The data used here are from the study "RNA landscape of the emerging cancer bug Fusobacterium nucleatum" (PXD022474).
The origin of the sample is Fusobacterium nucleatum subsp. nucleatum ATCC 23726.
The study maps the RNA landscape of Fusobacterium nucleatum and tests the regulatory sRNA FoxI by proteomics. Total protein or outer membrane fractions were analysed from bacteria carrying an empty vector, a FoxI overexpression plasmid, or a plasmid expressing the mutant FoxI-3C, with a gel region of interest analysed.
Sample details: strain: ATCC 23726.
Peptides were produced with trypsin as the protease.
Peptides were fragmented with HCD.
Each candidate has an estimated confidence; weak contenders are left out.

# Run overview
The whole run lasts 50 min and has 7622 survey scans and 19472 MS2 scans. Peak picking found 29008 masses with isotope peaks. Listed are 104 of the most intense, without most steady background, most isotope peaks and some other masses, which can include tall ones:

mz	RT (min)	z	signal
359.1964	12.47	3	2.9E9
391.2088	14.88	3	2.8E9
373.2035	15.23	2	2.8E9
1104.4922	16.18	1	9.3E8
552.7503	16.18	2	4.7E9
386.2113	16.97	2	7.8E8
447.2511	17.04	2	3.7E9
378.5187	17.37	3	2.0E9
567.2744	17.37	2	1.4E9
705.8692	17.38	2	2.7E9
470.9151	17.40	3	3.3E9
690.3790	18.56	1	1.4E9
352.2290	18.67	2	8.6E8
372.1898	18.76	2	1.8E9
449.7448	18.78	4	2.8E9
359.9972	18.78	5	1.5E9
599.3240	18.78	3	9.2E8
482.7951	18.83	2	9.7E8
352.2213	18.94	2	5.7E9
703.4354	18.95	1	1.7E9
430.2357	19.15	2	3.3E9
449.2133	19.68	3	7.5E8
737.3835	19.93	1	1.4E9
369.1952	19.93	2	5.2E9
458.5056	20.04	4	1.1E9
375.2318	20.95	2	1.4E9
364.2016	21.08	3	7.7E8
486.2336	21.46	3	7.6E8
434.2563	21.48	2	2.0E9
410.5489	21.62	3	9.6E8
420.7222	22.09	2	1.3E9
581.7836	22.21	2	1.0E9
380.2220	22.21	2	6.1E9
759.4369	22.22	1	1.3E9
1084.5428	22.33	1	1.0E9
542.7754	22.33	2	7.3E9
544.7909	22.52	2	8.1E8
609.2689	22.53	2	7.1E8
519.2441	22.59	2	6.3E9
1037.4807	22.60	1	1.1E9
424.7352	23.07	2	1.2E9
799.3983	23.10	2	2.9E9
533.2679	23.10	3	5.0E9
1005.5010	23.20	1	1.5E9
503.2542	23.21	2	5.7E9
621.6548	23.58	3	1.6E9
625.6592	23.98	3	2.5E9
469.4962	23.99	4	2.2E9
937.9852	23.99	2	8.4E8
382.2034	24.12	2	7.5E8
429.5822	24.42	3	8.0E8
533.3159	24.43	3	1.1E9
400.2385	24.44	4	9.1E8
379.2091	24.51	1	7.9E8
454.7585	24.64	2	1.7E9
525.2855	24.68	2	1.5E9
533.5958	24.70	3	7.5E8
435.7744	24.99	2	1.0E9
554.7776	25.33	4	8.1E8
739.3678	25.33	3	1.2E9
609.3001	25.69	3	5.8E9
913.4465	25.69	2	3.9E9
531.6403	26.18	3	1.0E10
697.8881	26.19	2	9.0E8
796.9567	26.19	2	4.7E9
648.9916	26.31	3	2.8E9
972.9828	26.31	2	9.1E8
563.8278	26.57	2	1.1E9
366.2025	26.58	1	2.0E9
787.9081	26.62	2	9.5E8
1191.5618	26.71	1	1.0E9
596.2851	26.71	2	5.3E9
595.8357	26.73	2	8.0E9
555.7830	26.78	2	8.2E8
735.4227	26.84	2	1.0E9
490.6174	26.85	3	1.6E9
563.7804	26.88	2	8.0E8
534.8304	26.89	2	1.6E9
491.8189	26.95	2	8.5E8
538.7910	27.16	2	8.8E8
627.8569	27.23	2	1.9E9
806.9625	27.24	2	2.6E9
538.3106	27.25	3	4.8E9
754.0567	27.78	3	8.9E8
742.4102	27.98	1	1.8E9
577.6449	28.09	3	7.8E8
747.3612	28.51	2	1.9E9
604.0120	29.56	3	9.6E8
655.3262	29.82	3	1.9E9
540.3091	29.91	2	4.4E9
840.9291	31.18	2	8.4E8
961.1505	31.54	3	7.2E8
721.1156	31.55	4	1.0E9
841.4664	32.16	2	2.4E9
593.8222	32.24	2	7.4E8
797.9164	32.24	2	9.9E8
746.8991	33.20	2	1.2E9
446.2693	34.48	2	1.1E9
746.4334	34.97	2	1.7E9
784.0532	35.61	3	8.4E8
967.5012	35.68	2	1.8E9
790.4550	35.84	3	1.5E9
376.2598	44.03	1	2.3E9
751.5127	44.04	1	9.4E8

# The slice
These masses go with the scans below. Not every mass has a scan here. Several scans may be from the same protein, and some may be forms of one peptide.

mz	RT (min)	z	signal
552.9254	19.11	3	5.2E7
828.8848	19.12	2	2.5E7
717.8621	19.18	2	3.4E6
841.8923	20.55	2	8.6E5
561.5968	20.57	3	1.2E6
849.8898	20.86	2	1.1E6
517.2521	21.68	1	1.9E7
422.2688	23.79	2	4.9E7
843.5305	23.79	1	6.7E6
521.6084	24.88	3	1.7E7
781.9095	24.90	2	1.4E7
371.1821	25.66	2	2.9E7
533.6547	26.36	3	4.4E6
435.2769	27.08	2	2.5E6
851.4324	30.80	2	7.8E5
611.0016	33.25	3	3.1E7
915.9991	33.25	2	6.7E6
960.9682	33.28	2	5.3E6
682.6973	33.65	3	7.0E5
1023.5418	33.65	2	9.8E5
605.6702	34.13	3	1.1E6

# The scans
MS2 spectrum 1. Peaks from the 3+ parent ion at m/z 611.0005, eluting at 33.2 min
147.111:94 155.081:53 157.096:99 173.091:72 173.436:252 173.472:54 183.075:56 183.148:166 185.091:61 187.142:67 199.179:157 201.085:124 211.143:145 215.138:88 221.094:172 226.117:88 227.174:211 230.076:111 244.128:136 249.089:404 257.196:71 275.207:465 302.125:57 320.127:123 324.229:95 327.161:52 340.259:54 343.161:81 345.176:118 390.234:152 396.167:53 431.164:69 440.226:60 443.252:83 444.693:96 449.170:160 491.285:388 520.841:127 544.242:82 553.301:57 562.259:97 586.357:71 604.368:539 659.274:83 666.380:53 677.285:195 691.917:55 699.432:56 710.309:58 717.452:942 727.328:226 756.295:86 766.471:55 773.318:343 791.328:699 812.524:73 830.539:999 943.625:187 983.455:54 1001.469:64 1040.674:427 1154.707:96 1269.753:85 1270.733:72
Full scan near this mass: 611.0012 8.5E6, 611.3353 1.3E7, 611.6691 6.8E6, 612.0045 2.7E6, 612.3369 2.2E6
Candidates, best first:
* M[Oxidation]TAELDNPLILLTDKK: high, 99%
Labelled peaks:
147.111 94 y1
155.081 53 internal TA-18
157.096 99 ?
173.091 72 internal TA
173.436 252 ?
173.472 54 ?
183.075 56 internal AE-18
183.148 166 internal PL-28
185.091 61 b2-64
187.142 67 ?
199.179 157 internal LI-28
201.085 124 internal AE
211.143 145 internal PL
215.138 88 internal LT
221.094 172 a2
226.117 88 ?
227.174 211 internal LI
230.076 111 internal DN
244.128 136 internal DK
249.089 404 b2
257.196 71 y2-18
275.207 465 y2
302.125 57 ?
320.127 123 b3
324.229 95 internal PLI
327.161 52 ?
340.259 54 internal LIL
343.161 81 internal LDN
345.176 118 internal TDK
390.234 152 y3
396.167 53 ?
431.164 69 b4-18
440.226 60 ?
443.252 83 internal LLTD
444.693 96 ?
449.170 160 b4
491.285 388 y4
520.841 127 y9^2
544.242 82 b5-18
553.301 57 ?
562.259 97 b5
586.357 71 y5-18
604.368 539 y5
659.274 83 b6-18
666.380 53 ?
677.285 195 b6
691.917 55 y12^2
699.432 56 y6-18
710.309 58 ?
717.452 942 y6
727.328 226 b7-64
756.295 86 ?
766.471 55 ?
773.318 343 b7-18
791.328 699 b7
812.524 73 y7-18
830.539 999 y7
943.625 187 y8
983.455 54 b9-18
1001.469 64 b9
1040.674 427 y9
1154.707 96 y10
1269.753 85 y11
1270.733 72 ?

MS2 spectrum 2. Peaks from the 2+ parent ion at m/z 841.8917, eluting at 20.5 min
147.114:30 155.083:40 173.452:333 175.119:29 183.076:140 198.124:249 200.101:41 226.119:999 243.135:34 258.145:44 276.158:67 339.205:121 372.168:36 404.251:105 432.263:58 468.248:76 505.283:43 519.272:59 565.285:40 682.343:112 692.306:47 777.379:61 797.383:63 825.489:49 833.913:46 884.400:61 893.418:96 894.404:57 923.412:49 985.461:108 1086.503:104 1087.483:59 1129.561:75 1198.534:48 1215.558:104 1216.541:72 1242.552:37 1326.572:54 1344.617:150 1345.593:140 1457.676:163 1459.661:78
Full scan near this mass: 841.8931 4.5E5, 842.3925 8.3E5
Candidates, best first:
* [Delta:H(2)C(2)]-AQIEETTSDYDKEK: fairly high, 85%
Labelled peaks:
147.114 30 y1
155.083 40 ?
173.452 333 ?
175.119 29 ?
183.076 140 ?
198.124 249 a2
200.101 41 ?
226.119 999 b2
243.135 34 internal IE
258.145 44 y2-18
276.158 67 y2
339.205 121 b3
372.168 36 ?
404.251 105 y3
432.263 58 ?
468.248 76 b4
505.283 43 ?
519.272 59 y4
565.285 40 ?
682.343 112 y5
692.306 47 ?
777.379 61 ?
797.383 63 y6
825.489 49 ?
833.913 46 ?
884.400 61 y7
893.418 96 ?
894.404 57 ?
923.412 49 ?
985.461 108 y8
1086.503 104 y9
1087.483 59 ?
1129.561 75 ?
1198.534 48 y10-17
1215.558 104 y10
1216.541 72 ?
1242.552 37 ?
1326.572 54 y11-18
1344.617 150 ?
1345.593 140 ?
1457.676 163 y12
1459.661 78 ?

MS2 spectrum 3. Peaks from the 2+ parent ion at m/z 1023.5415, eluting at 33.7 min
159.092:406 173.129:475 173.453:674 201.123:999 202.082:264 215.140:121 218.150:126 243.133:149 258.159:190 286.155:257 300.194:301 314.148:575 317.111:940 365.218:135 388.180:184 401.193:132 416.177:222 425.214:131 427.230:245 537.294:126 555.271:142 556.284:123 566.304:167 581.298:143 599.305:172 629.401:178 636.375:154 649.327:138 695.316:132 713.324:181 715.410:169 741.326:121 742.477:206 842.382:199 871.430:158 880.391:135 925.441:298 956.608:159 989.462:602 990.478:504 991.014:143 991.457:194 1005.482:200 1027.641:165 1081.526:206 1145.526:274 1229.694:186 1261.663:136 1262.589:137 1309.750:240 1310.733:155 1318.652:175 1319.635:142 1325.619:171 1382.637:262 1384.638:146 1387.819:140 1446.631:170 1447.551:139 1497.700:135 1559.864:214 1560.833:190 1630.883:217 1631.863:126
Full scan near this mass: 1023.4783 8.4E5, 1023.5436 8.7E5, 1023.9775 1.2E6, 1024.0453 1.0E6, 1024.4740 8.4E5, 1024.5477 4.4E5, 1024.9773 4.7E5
Candidates, best first:
* SNDVAGDGTTTATILAQAIVK: fairly high, 90%
Labelled peaks:
159.092 406 ?
173.129 475 ?
173.453 674 ?
201.123 999 ?
202.082 264 b2
215.140 121 ?
218.150 126 ?
243.133 149 ?
258.159 190 ?
286.155 257 ?
300.194 301 ?
314.148 575 ?
317.111 940 b3
365.218 135 ?
388.180 184 a4
401.193 132 ?
416.177 222 b4
425.214 131 ?
427.230 245 ?
537.294 126 ?
555.271 142 ?
556.284 123 ?
566.304 167 ?
581.298 143 ?
599.305 172 ?
629.401 178 y6
636.375 154 ?
649.327 138 ?
695.316 132 ?
713.324 181 ?
715.410 169 ?
741.326 121 ?
742.477 206 y7
842.382 199 ?
871.430 158 ?
880.391 135 ?
925.441 298 ?
956.608 159 y9
989.462 602 ?
990.478 504 ?
991.014 143 ?
991.457 194 ?
1005.482 200 ?
1027.641 165 y10
1081.526 206 ?
1145.526 274 ?
1229.694 186 ?
1261.663 136 ?
1262.589 137 ?
1309.750 240 ?
1310.733 155 ?
1318.652 175 ?
1319.635 142 ?
1325.619 171 ?
1382.637 262 ?
1384.638 146 ?
1387.819 140 y14
1446.631 170 ?
1447.551 139 ?
1497.700 135 ?
1559.864 214 y16
1560.833 190 ?
1630.883 217 y17
1631.863 126 ?
Apparently also in the isolation window: TVVWNGPM[Oxidation]GVFEM[Oxidation]SNFAK/2 at m/z 1023.48, with 201.123 [b2], 218.150 [y2], 300.194 [b3], 365.218 [y3], 713.324 [y6], 1145.526 [y10], 1446.631 [y13]

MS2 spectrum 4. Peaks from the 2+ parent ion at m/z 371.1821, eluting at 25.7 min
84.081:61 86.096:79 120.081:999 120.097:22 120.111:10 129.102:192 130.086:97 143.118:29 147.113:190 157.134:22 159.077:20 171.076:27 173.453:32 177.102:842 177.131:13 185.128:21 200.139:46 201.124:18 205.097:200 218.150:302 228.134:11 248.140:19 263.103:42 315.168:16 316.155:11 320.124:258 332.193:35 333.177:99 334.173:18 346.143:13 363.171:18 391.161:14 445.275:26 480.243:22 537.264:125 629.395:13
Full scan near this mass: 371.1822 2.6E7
Candidates, best first:
* GFGFDAK: high, 99%
Labelled peaks:
84.081 61 Imm-K-17
86.096 79 ?
120.081 999 Imm-F
120.097 22 ?
120.111 10 ?
129.102 192 y1-18
130.086 97 y1-17
143.118 29 ?
147.113 190 y1
157.134 22 ?
159.077 20 ?
171.076 27 ?
173.453 32 ?
177.102 842 a2
177.131 13 ?
185.128 21 ?
200.139 46 y2-18
201.124 18 y2-17
205.097 200 b2
218.150 302 y2
228.134 11 ?
248.140 19 ?
263.103 42 internal FD
315.168 16 y3-18
316.155 11 ?
320.124 258 internal GFD
332.193 35 ?
333.177 99 y3
334.173 18 ?
346.143 13 ?
363.171 18 ?
391.161 14 internal GFDA
445.275 26 ?
480.243 22 y4
537.264 125 y5
629.395 13 ?

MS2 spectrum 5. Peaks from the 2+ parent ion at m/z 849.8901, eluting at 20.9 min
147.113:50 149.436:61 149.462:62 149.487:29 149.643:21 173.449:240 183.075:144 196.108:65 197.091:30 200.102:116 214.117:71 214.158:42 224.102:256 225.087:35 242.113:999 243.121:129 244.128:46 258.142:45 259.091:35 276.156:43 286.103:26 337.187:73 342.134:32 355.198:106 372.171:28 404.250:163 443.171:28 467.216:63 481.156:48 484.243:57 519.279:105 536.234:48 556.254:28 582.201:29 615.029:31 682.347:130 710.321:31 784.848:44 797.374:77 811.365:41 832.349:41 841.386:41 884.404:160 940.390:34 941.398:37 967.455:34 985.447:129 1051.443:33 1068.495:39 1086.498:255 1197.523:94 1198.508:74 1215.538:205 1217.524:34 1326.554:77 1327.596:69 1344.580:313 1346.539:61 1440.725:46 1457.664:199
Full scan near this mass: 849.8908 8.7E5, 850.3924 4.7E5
Against scan 2, the neutral mass is about 16.00 Da heavier. The peaks in common include that scan's y4, y5, y6, y7, y8, y9, y10 and y12. Shifted by that mass: scan 2's b2 to 242.113, b3 to 355.198, b4 to 484.243.
Candidates, best first:
* [Acetyl]-AQIEETTSDYDKEK: medium, 75%
Labelled peaks:
147.113 50 y1
149.436 61 ?
149.462 62 ?
149.487 29 ?
149.643 21 ?
173.449 240 ?
183.075 144 ?
196.108 65 ?
197.091 30 ?
200.102 116 ?
214.117 71 a2
214.158 42 ?
224.102 256 b2-18
225.087 35 b2-17
242.113 999 b2
243.121 129 ?
244.128 46 internal DK
258.142 45 y2-18
259.091 35 internal EE
276.156 43 y2
286.103 26 ?
337.187 73 b3-18
342.134 32 ?
355.198 106 b3
372.171 28 ?
404.250 163 y3
443.171 28 ?
467.216 63 b4-17
481.156 48 internal SDYD
484.243 57 b4
519.279 105 y4
536.234 48 internal YDKE
556.254 28 ?
582.201 29 ?
615.029 31 ?
682.347 130 y5
710.321 31 ?
784.848 44 y13-17^2
797.374 77 y6
811.365 41 ?
832.349 41 ?
841.386 41 prec-17^2
884.404 160 y7
940.390 34 ?
941.398 37 ?
967.455 34 ?
985.447 129 y8
1051.443 33 ?
1068.495 39 y9-18
1086.498 255 y9
1197.523 94 y10-18
1198.508 74 y10-17
1215.538 205 y10
1217.524 34 ?
1326.554 77 y11-18
1327.596 69 ?
1344.580 313 y11
1346.539 61 ?
1440.725 46 ?
1457.664 199 y12

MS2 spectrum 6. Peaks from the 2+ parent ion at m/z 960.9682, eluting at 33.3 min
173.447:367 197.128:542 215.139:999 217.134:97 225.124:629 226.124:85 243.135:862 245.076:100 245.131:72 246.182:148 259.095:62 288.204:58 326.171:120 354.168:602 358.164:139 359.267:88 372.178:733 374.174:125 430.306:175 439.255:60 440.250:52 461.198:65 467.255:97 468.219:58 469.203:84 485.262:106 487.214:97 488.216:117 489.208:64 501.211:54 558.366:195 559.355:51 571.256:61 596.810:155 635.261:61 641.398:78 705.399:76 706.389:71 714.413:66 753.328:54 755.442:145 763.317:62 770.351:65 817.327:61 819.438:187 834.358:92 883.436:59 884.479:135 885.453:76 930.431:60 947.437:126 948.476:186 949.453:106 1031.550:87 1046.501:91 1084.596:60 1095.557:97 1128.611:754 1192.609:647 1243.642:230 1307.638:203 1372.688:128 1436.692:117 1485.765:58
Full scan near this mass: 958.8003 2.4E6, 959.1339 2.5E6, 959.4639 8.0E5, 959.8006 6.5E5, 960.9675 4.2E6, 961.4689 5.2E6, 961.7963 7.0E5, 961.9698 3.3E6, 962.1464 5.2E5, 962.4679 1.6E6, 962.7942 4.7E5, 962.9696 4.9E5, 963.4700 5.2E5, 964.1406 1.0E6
Candidates, best first:
* EIELEDPFENM[Oxidation]GAALVK: high, 99%
Labelled peaks:
173.447 367 ?
197.128 542 ?
215.139 999 a2
217.134 97 internal PF-28
225.124 629 b2-18
226.124 85 ?
243.135 862 b2
245.076 100 internal ED
245.131 72 internal PF
246.182 148 y2
259.095 62 ?
288.204 58 ?
326.171 120 ?
354.168 602 b3-18
358.164 139 internal LED
359.267 88 y3
372.178 733 b3
374.174 125 internal PFE
430.306 175 y4
439.255 60 ?
440.250 52 ?
461.198 65 ?
467.255 97 b4-18
468.219 58 ?
469.203 84 ?
485.262 106 b4
487.214 97 ?
488.216 117 internal PFEN
489.208 64 ?
501.211 54 ?
558.366 195 y6
559.355 51 ?
571.256 61 ?
596.810 155 y11^2
635.261 61 ?
641.398 78 y7-64
705.399 76 y7
706.389 71 ?
714.413 66 ?
753.328 54 ?
755.442 145 y8-64
763.317 62 ?
770.351 65 ?
817.327 61 ?
819.438 187 y8
834.358 92 ?
883.436 59 ?
884.479 135 ?
885.453 76 ?
930.431 60 ?
947.437 126 ?
948.476 186 y9
949.453 106 ?
1031.550 87 y10-64
1046.501 91 ?
1084.596 60 ?
1095.557 97 y10
1128.611 754 y11-64
1192.609 647 y11
1243.642 230 y12-64
1307.638 203 y12
1372.688 128 y13-64
1436.692 117 y13
1485.765 58 y14-64

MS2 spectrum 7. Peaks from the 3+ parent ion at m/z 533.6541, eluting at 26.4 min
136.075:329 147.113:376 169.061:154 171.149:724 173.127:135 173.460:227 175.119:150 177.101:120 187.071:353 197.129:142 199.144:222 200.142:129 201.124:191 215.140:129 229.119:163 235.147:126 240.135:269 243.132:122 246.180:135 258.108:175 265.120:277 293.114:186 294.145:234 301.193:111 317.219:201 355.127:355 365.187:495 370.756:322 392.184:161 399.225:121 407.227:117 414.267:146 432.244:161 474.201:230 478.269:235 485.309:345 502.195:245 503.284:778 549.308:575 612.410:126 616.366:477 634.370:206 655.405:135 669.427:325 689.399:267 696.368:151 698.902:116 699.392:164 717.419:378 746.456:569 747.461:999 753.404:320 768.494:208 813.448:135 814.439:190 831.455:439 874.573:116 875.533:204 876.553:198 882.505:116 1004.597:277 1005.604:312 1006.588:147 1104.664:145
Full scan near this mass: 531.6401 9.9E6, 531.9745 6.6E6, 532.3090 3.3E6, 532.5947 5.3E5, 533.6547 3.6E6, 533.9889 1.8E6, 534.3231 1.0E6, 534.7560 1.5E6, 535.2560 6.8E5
Candidates, best first:
* KKLEIGVNTLADAVK: high, 99%
Labelled peaks:
136.075 329 ?
147.113 376 y1
169.061 154 ?
171.149 724 ?
173.127 135 ?
173.460 227 ?
175.119 150 ?
177.101 120 ?
187.071 353 ?
197.129 142 ?
199.144 222 ?
200.142 129 ?
201.124 191 ?
215.140 129 ?
229.119 163 ?
235.147 126 ?
240.135 269 ?
243.132 122 ?
246.180 135 y2
258.108 175 internal ADA
265.120 277 ?
293.114 186 ?
294.145 234 ?
301.193 111 ?
317.219 201 y3
355.127 355 ?
365.187 495 ?
370.756 322 ?
392.184 161 ?
399.225 121 internal EIGV
407.227 117 y8-18^2
414.267 146 ?
432.244 161 y4
474.201 230 ?
478.269 235 ?
485.309 345 ?
502.195 245 ?
503.284 778 y5
549.308 575 ?
612.410 126 b5
616.366 477 y6
634.370 206 ?
655.405 135 ?
669.427 325 b6
689.399 267 ?
696.368 151 ?
698.902 116 ?
699.392 164 ?
717.419 378 y7
746.456 569 ?
747.461 999 ?
753.404 320 ?
768.494 208 b7
813.448 135 y8-18
814.439 190 y8-17
831.455 439 y8
874.573 116 ?
875.533 204 ?
876.553 198 ?
882.505 116 ?
1004.597 277 ?
1005.604 312 ?
1006.588 147 ?
1104.664 145 ?

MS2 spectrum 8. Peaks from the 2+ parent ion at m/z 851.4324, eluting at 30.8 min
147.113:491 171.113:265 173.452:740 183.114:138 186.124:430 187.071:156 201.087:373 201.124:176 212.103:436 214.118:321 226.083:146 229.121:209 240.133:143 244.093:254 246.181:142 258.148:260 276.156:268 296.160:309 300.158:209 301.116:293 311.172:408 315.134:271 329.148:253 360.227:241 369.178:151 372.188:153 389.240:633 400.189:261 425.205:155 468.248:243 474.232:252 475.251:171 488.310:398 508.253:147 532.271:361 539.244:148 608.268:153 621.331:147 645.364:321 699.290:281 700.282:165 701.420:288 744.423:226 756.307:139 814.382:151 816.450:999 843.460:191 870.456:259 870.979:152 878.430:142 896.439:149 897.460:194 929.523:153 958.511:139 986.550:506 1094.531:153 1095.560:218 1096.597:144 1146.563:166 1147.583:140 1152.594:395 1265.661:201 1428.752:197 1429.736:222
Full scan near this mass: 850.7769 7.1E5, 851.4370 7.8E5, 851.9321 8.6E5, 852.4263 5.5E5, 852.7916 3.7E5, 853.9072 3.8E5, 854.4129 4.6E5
Candidates, best first:
* QIAENC[Carbamidomethyl]GLN[Deamidated]GGVVLEK: high, 99%
Labelled peaks:
147.113 491 y1
171.113 265 ?
173.452 740 ?
183.114 138 ?
186.124 430 ?
187.071 156 ?
201.087 373 ?
201.124 176 ?
212.103 436 ?
214.118 321 internal GGV
226.083 146 ?
229.121 209 ?
240.133 143 ?
244.093 254 ?
246.181 142 ?
258.148 260 y2-18
276.156 268 y2
296.160 309 b3-17
300.158 209 ?
301.116 293 ?
311.172 408 ?
315.134 271 ?
329.148 253 internal N[Deamidated]GGV
360.227 241 ?
369.178 151 ?
372.188 153 ?
389.240 633 y3
400.189 261 ?
425.205 155 b4-17
468.248 243 ?
474.232 252 ?
475.251 171 ?
488.310 398 y4
508.253 147 ?
532.271 361 ?
539.244 148 b5-17
608.268 153 ?
621.331 147 ?
645.364 321 ?
699.290 281 ?
700.282 165 ?
701.420 288 y7
744.423 226 ?
756.307 139 b7-17
814.382 151 ?
816.450 999 y8
843.460 191 ?
870.456 259 ?
870.979 152 ?
878.430 142 ?
896.439 149 ?
897.460 194 ?
929.523 153 y9
958.511 139 ?
986.550 506 y10
1094.531 153 ?
1095.560 218 ?
1096.597 144 ?
1146.563 166 ?
1147.583 140 ?
1152.594 395 ?
1265.661 201 ?
1428.752 197 ?
1429.736 222 ?

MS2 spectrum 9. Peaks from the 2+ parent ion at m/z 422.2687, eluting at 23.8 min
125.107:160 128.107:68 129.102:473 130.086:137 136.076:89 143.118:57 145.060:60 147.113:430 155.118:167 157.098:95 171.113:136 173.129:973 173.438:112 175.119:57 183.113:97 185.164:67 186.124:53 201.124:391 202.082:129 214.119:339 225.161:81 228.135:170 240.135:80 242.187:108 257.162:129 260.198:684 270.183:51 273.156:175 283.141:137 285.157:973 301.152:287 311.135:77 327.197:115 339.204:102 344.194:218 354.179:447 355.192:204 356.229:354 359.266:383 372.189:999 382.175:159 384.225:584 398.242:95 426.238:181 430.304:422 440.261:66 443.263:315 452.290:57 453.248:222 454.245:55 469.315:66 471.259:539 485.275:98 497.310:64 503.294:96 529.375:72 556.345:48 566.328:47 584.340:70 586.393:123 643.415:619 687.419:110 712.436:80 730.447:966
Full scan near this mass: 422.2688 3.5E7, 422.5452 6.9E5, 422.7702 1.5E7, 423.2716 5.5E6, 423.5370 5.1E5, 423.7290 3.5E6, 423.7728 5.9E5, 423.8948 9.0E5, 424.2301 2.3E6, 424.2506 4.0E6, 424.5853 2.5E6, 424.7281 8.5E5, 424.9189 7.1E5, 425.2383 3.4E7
Candidates, best first:
* LSGGVAVIK: high, 99%
Labelled peaks:
125.107 160 ?
128.107 68 ?
129.102 473 y1-18
130.086 137 y1-17
136.076 89 ?
143.118 57 ?
145.060 60 ?
147.113 430 y1
155.118 167 ?
157.098 95 ?
171.113 136 ?
173.129 973 a2
173.438 112 ?
175.119 57 ?
183.113 97 b2-18
185.164 67 ?
186.124 53 ?
201.124 391 b2
202.082 129 internal SGG
214.119 339 internal GGV
225.161 81 ?
228.135 170 internal GVA
240.135 80 b3-18
242.187 108 y2-18
257.162 129 ?
260.198 684 y2
270.183 51 internal VAV
273.156 175 ?
283.141 137 ?
285.157 973 internal GGVA
301.152 287 internal SGGV
311.135 77 ?
327.197 115 ?
339.204 102 ?
344.194 218 ?
354.179 447 ?
355.192 204 ?
356.229 354 ?
359.266 383 y3
372.189 999 ?
382.175 159 ?
384.225 584 ?
398.242 95 ?
426.238 181 ?
430.304 422 y4
440.261 66 ?
443.263 315 ?
452.290 57 ?
453.248 222 ?
454.245 55 ?
469.315 66 ?
471.259 539 ?
485.275 98 b6
497.310 64 ?
503.294 96 ?
529.375 72 y5
556.345 48 a7
566.328 47 b7-18
584.340 70 b7
586.393 123 y6
643.415 619 y7
687.419 110 ?
712.436 80 y8-18
730.447 966 y8

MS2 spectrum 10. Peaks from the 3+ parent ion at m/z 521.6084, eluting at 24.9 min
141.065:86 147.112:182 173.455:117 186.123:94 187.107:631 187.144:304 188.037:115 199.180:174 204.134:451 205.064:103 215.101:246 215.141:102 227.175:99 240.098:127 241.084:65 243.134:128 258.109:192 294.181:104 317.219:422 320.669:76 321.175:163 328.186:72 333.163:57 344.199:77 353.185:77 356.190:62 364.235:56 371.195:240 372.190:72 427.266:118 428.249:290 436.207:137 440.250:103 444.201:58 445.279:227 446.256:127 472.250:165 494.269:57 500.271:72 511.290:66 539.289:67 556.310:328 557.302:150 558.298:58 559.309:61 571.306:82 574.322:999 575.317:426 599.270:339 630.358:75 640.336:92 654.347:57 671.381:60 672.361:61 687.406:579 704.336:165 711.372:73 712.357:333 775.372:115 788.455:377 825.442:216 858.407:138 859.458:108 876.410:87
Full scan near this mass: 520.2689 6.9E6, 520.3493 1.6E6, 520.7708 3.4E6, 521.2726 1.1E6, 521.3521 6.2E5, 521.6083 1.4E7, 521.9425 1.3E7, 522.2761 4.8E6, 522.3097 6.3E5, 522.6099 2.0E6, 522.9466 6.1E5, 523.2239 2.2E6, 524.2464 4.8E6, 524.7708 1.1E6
Candidates, best first:
* GM[Oxidation]KLEEATIEQLGK: high, 99%
Labelled peaks:
141.065 86 b2-64
147.112 182 y1
173.455 117 ?
186.123 94 y2-18
187.107 631 y2-17
187.144 304 internal TI-28
188.037 115 ?
199.180 174 ?
204.134 451 y2
205.064 103 b2
215.101 246 ?
215.141 102 internal TI
227.175 99 ?
240.098 127 internal EQ-18
241.084 65 ?
243.134 128 internal LE
258.109 192 internal EQ
294.181 104 ?
317.219 422 y3
320.669 76 ?
321.175 163 ?
328.186 72 ?
333.163 57 b3
344.199 77 y6^2
353.185 77 internal IEQ-18
356.190 62 ?
364.235 56 ?
371.195 240 internal IEQ
372.190 72 ?
427.266 118 y4-18
428.249 290 y4-17
436.207 137 ?
440.250 103 ?
444.201 58 ?
445.279 227 y4
446.256 127 ?
472.250 165 ?
494.269 57 ?
500.271 72 internal KLEE
511.290 66 b5-64
539.289 67 ?
556.310 328 y5-18
557.302 150 y5-17
558.298 58 ?
559.309 61 ?
571.306 82 ?
574.322 999 y5
575.317 426 ?
599.270 339 ?
630.358 75 ?
640.336 92 b6-64
654.347 57 ?
671.381 60 ?
672.361 61 ?
687.406 579 y6
704.336 165 b6
711.372 73 b7-64
712.357 333 ?
775.372 115 b7
788.455 377 y7
825.442 216 ?
858.407 138 b8-18
859.458 108 ?
876.410 87 b8

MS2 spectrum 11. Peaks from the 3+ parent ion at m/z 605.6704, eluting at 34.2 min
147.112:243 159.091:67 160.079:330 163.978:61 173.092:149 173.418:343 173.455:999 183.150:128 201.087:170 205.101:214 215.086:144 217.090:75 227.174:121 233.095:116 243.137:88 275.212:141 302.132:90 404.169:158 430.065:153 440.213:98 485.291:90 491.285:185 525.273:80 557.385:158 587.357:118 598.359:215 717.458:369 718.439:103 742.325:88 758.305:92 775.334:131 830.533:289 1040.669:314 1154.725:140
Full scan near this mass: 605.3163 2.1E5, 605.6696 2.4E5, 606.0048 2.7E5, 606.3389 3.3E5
Against scan 1, the neutral mass is about 15.99 Da lighter. Recurring here: scan 1's y1, y2, y4, y6, y7, y9 and y10. Shifted by that mass: that scan's b2 to 233.095, b7 to 775.334.
Candidates, best first:
* MTAELDNPLILLTDKK: high, 99%
Labelled peaks:
147.112 243 y1
159.091 67 ?
160.079 330 ?
163.978 61 ?
173.092 149 ?
173.418 343 ?
173.455 999 ?
183.150 128 ?
201.087 170 ?
205.101 214 a2
215.086 144 b2-18
217.090 75 ?
227.174 121 ?
233.095 116 b2
243.137 88 ?
275.212 141 y2
302.132 90 ?
404.169 158 ?
430.065 153 ?
440.213 98 internal LDNP
485.291 90 ?
491.285 185 y4
525.273 80 ?
557.385 158 ?
587.357 118 ?
598.359 215 ?
717.458 369 y6
718.439 103 ?
742.325 88 ?
758.305 92 b7-17
775.334 131 b7
830.533 289 y7
1040.669 314 y9
1154.725 140 y10

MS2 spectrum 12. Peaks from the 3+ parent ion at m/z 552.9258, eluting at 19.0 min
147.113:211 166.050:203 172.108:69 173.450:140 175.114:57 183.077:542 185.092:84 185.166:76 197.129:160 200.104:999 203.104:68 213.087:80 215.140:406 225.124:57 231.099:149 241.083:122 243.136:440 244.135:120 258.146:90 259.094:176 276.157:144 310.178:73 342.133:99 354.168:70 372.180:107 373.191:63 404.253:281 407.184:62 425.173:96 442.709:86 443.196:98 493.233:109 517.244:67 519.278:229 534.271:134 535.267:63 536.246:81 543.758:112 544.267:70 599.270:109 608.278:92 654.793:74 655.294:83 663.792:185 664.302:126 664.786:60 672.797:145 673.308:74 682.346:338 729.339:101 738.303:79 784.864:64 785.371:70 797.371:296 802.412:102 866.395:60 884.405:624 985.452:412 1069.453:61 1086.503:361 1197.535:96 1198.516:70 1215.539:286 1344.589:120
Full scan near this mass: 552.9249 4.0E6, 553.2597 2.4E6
Relative to scan 2, the neutral mass is about 26.01 Da lighter. Shared peaks include scan 2's y3, y4, y5, y6, y7, y8, y9 and y10. Shifted by that mass: scan 2's b2 to 200.104.
Candidates, best first:
* AQIEETTSDYDKEK: high, 99%
Labelled peaks:
147.113 211 y1
166.050 203 ?
172.108 69 a2
173.450 140 ?
175.114 57 ?
183.077 542 b2-17
185.092 84 internal TT-18
185.166 76 ?
197.129 160 ?
200.104 999 b2
203.104 68 internal TT
213.087 80 internal ET-18
215.140 406 internal IE-28
225.124 57 internal IE-18
231.099 149 internal ET
241.083 122 internal EE-18
243.136 440 internal IE
244.135 120 ?
258.146 90 y2-18
259.094 176 internal EE
276.157 144 y2
310.178 73 ?
342.133 99 ?
354.168 70 internal IEE-18
372.180 107 internal IEE
373.191 63 ?
404.253 281 y3
407.184 62 ?
425.173 96 ?
442.709 86 y7^2
443.196 98 ?
493.233 109 y8^2
517.244 67 ?
519.278 229 y4
534.271 134 ?
535.267 63 ?
536.246 81 ?
543.758 112 y9^2
544.267 70 ?
599.270 109 y10-18^2
608.278 92 y10^2
654.793 74 ?
655.294 83 b6-17
663.792 185 y11-18^2
664.302 126 ?
664.786 60 ?
672.797 145 y11^2
673.308 74 ?
682.346 338 y5
729.339 101 y12^2
738.303 79 ?
784.864 64 y13-17^2
785.371 70 y13-17^2 13C
797.371 296 y6
802.412 102 ?
866.395 60 y7-18
884.405 624 y7
985.452 412 y8
1069.453 61 ?
1086.503 361 y9
1197.535 96 y10-18
1198.516 70 y10-17
1215.539 286 y10
1344.589 120 y11

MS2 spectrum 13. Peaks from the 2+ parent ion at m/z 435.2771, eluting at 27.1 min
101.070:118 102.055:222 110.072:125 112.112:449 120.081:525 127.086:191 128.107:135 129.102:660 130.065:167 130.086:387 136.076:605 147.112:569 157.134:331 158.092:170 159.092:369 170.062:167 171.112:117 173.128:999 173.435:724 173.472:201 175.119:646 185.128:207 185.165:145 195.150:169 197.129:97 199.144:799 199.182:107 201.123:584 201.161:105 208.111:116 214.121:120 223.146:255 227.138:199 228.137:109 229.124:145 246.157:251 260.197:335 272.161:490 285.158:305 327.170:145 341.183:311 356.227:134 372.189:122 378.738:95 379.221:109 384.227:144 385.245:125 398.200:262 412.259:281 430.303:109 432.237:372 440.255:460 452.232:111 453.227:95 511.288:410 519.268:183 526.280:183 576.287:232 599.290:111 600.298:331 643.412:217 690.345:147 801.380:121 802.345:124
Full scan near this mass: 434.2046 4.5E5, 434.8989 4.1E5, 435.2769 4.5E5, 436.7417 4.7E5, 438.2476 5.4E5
Relative to scan 9, the neutral mass is about 26.02 Da heavier. The peaks in common include that scan's y1, y2, y4 and y7. Moved by the same mass: that scan's b2 to 227.138, b6 to 511.288.
Candidates, best first:
* [Delta:H(2)C(2)]-LSGGVAVIK: fairly high, 90%
Labelled peaks:
101.070 118 ?
102.055 222 ?
110.072 125 ?
112.112 449 a1
120.081 525 ?
127.086 191 ?
128.107 135 ?
129.102 660 y1-18
130.065 167 ?
130.086 387 y1-17
136.076 605 ?
147.112 569 y1
157.134 331 ?
158.092 170 ?
159.092 369 ?
170.062 167 ?
171.112 117 ?
173.128 999 ?
173.435 724 ?
173.472 201 ?
175.119 646 ?
185.128 207 ?
185.165 145 ?
195.150 169 ?
197.129 97 ?
199.144 799 a2
199.182 107 ?
201.123 584 ?
201.161 105 ?
208.111 116 ?
214.121 120 internal GGV
223.146 255 ?
227.138 199 b2
228.137 109 ?
229.124 145 ?
246.157 251 ?
260.197 335 y2
272.161 490 ?
285.158 305 internal GGVA
327.170 145 ?
341.183 311 b4
356.227 134 ?
372.189 122 ?
378.738 95 ?
379.221 109 ?
384.227 144 ?
385.245 125 ?
398.200 262 ?
412.259 281 a5
430.303 109 y4
432.237 372 ?
440.255 460 b5
452.232 111 ?
453.227 95 ?
511.288 410 b6
519.268 183 ?
526.280 183 ?
576.287 232 ?
599.290 111 ?
600.298 331 ?
643.412 217 y7
690.345 147 ?
801.380 121 ?
802.345 124 ?

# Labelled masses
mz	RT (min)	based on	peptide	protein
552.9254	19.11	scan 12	AQIEETTSDYDKEK	a variant or close relative of groEL
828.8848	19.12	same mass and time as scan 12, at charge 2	AQIEETTSDYDKEK	a variant or close relative of groEL
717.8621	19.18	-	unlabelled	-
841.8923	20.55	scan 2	[Delta:H(2)C(2)]-AQIEETTSDYDKEK	a variant or close relative of groEL
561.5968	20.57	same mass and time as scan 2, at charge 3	[Delta:H(2)C(2)]-AQIEETTSDYDKEK	a variant or close relative of groEL
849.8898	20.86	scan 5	[Acetyl]-AQIEETTSDYDKEK (uncertain)	a variant or close relative of groEL, if the peptide is right
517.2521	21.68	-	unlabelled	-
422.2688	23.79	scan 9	LSGGVAVIK	groEL
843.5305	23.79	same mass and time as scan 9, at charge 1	LSGGVAVIK	groEL
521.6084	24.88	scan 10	GM[Oxidation]KLEEATIEQLGK	groEL
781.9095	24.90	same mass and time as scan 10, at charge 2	GM[Oxidation]KLEEATIEQLGK	groEL
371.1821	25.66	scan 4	GFGFDAK	groEL
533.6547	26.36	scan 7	KKLEIGVNTLADAVK	groEL
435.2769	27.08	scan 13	[Delta:H(2)C(2)]-LSGGVAVIK	groEL
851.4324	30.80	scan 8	QIAENC[Carbamidomethyl]GLN[Deamidated]GGVVLEK	groEL
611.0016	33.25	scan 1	M[Oxidation]TAELDNPLILLTDKK	groEL
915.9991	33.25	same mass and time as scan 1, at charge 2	M[Oxidation]TAELDNPLILLTDKK	groEL
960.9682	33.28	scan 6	EIELEDPFENM[Oxidation]GAALVK	groEL
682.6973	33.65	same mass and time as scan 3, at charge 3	SNDVAGDGTTTATILAQAIVK	groEL
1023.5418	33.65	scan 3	SNDVAGDGTTTATILAQAIVK	groEL
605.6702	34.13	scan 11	MTAELDNPLILLTDKK	groEL

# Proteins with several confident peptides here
- Scans 1, 2, 3, 4, 6, 7, 8, 9, 10, 11, 12 and 13: 9 peptides of Chaperonin GroEL (groEL, Q8R5X7) or of its close relatives. Scan 5 may belong here too.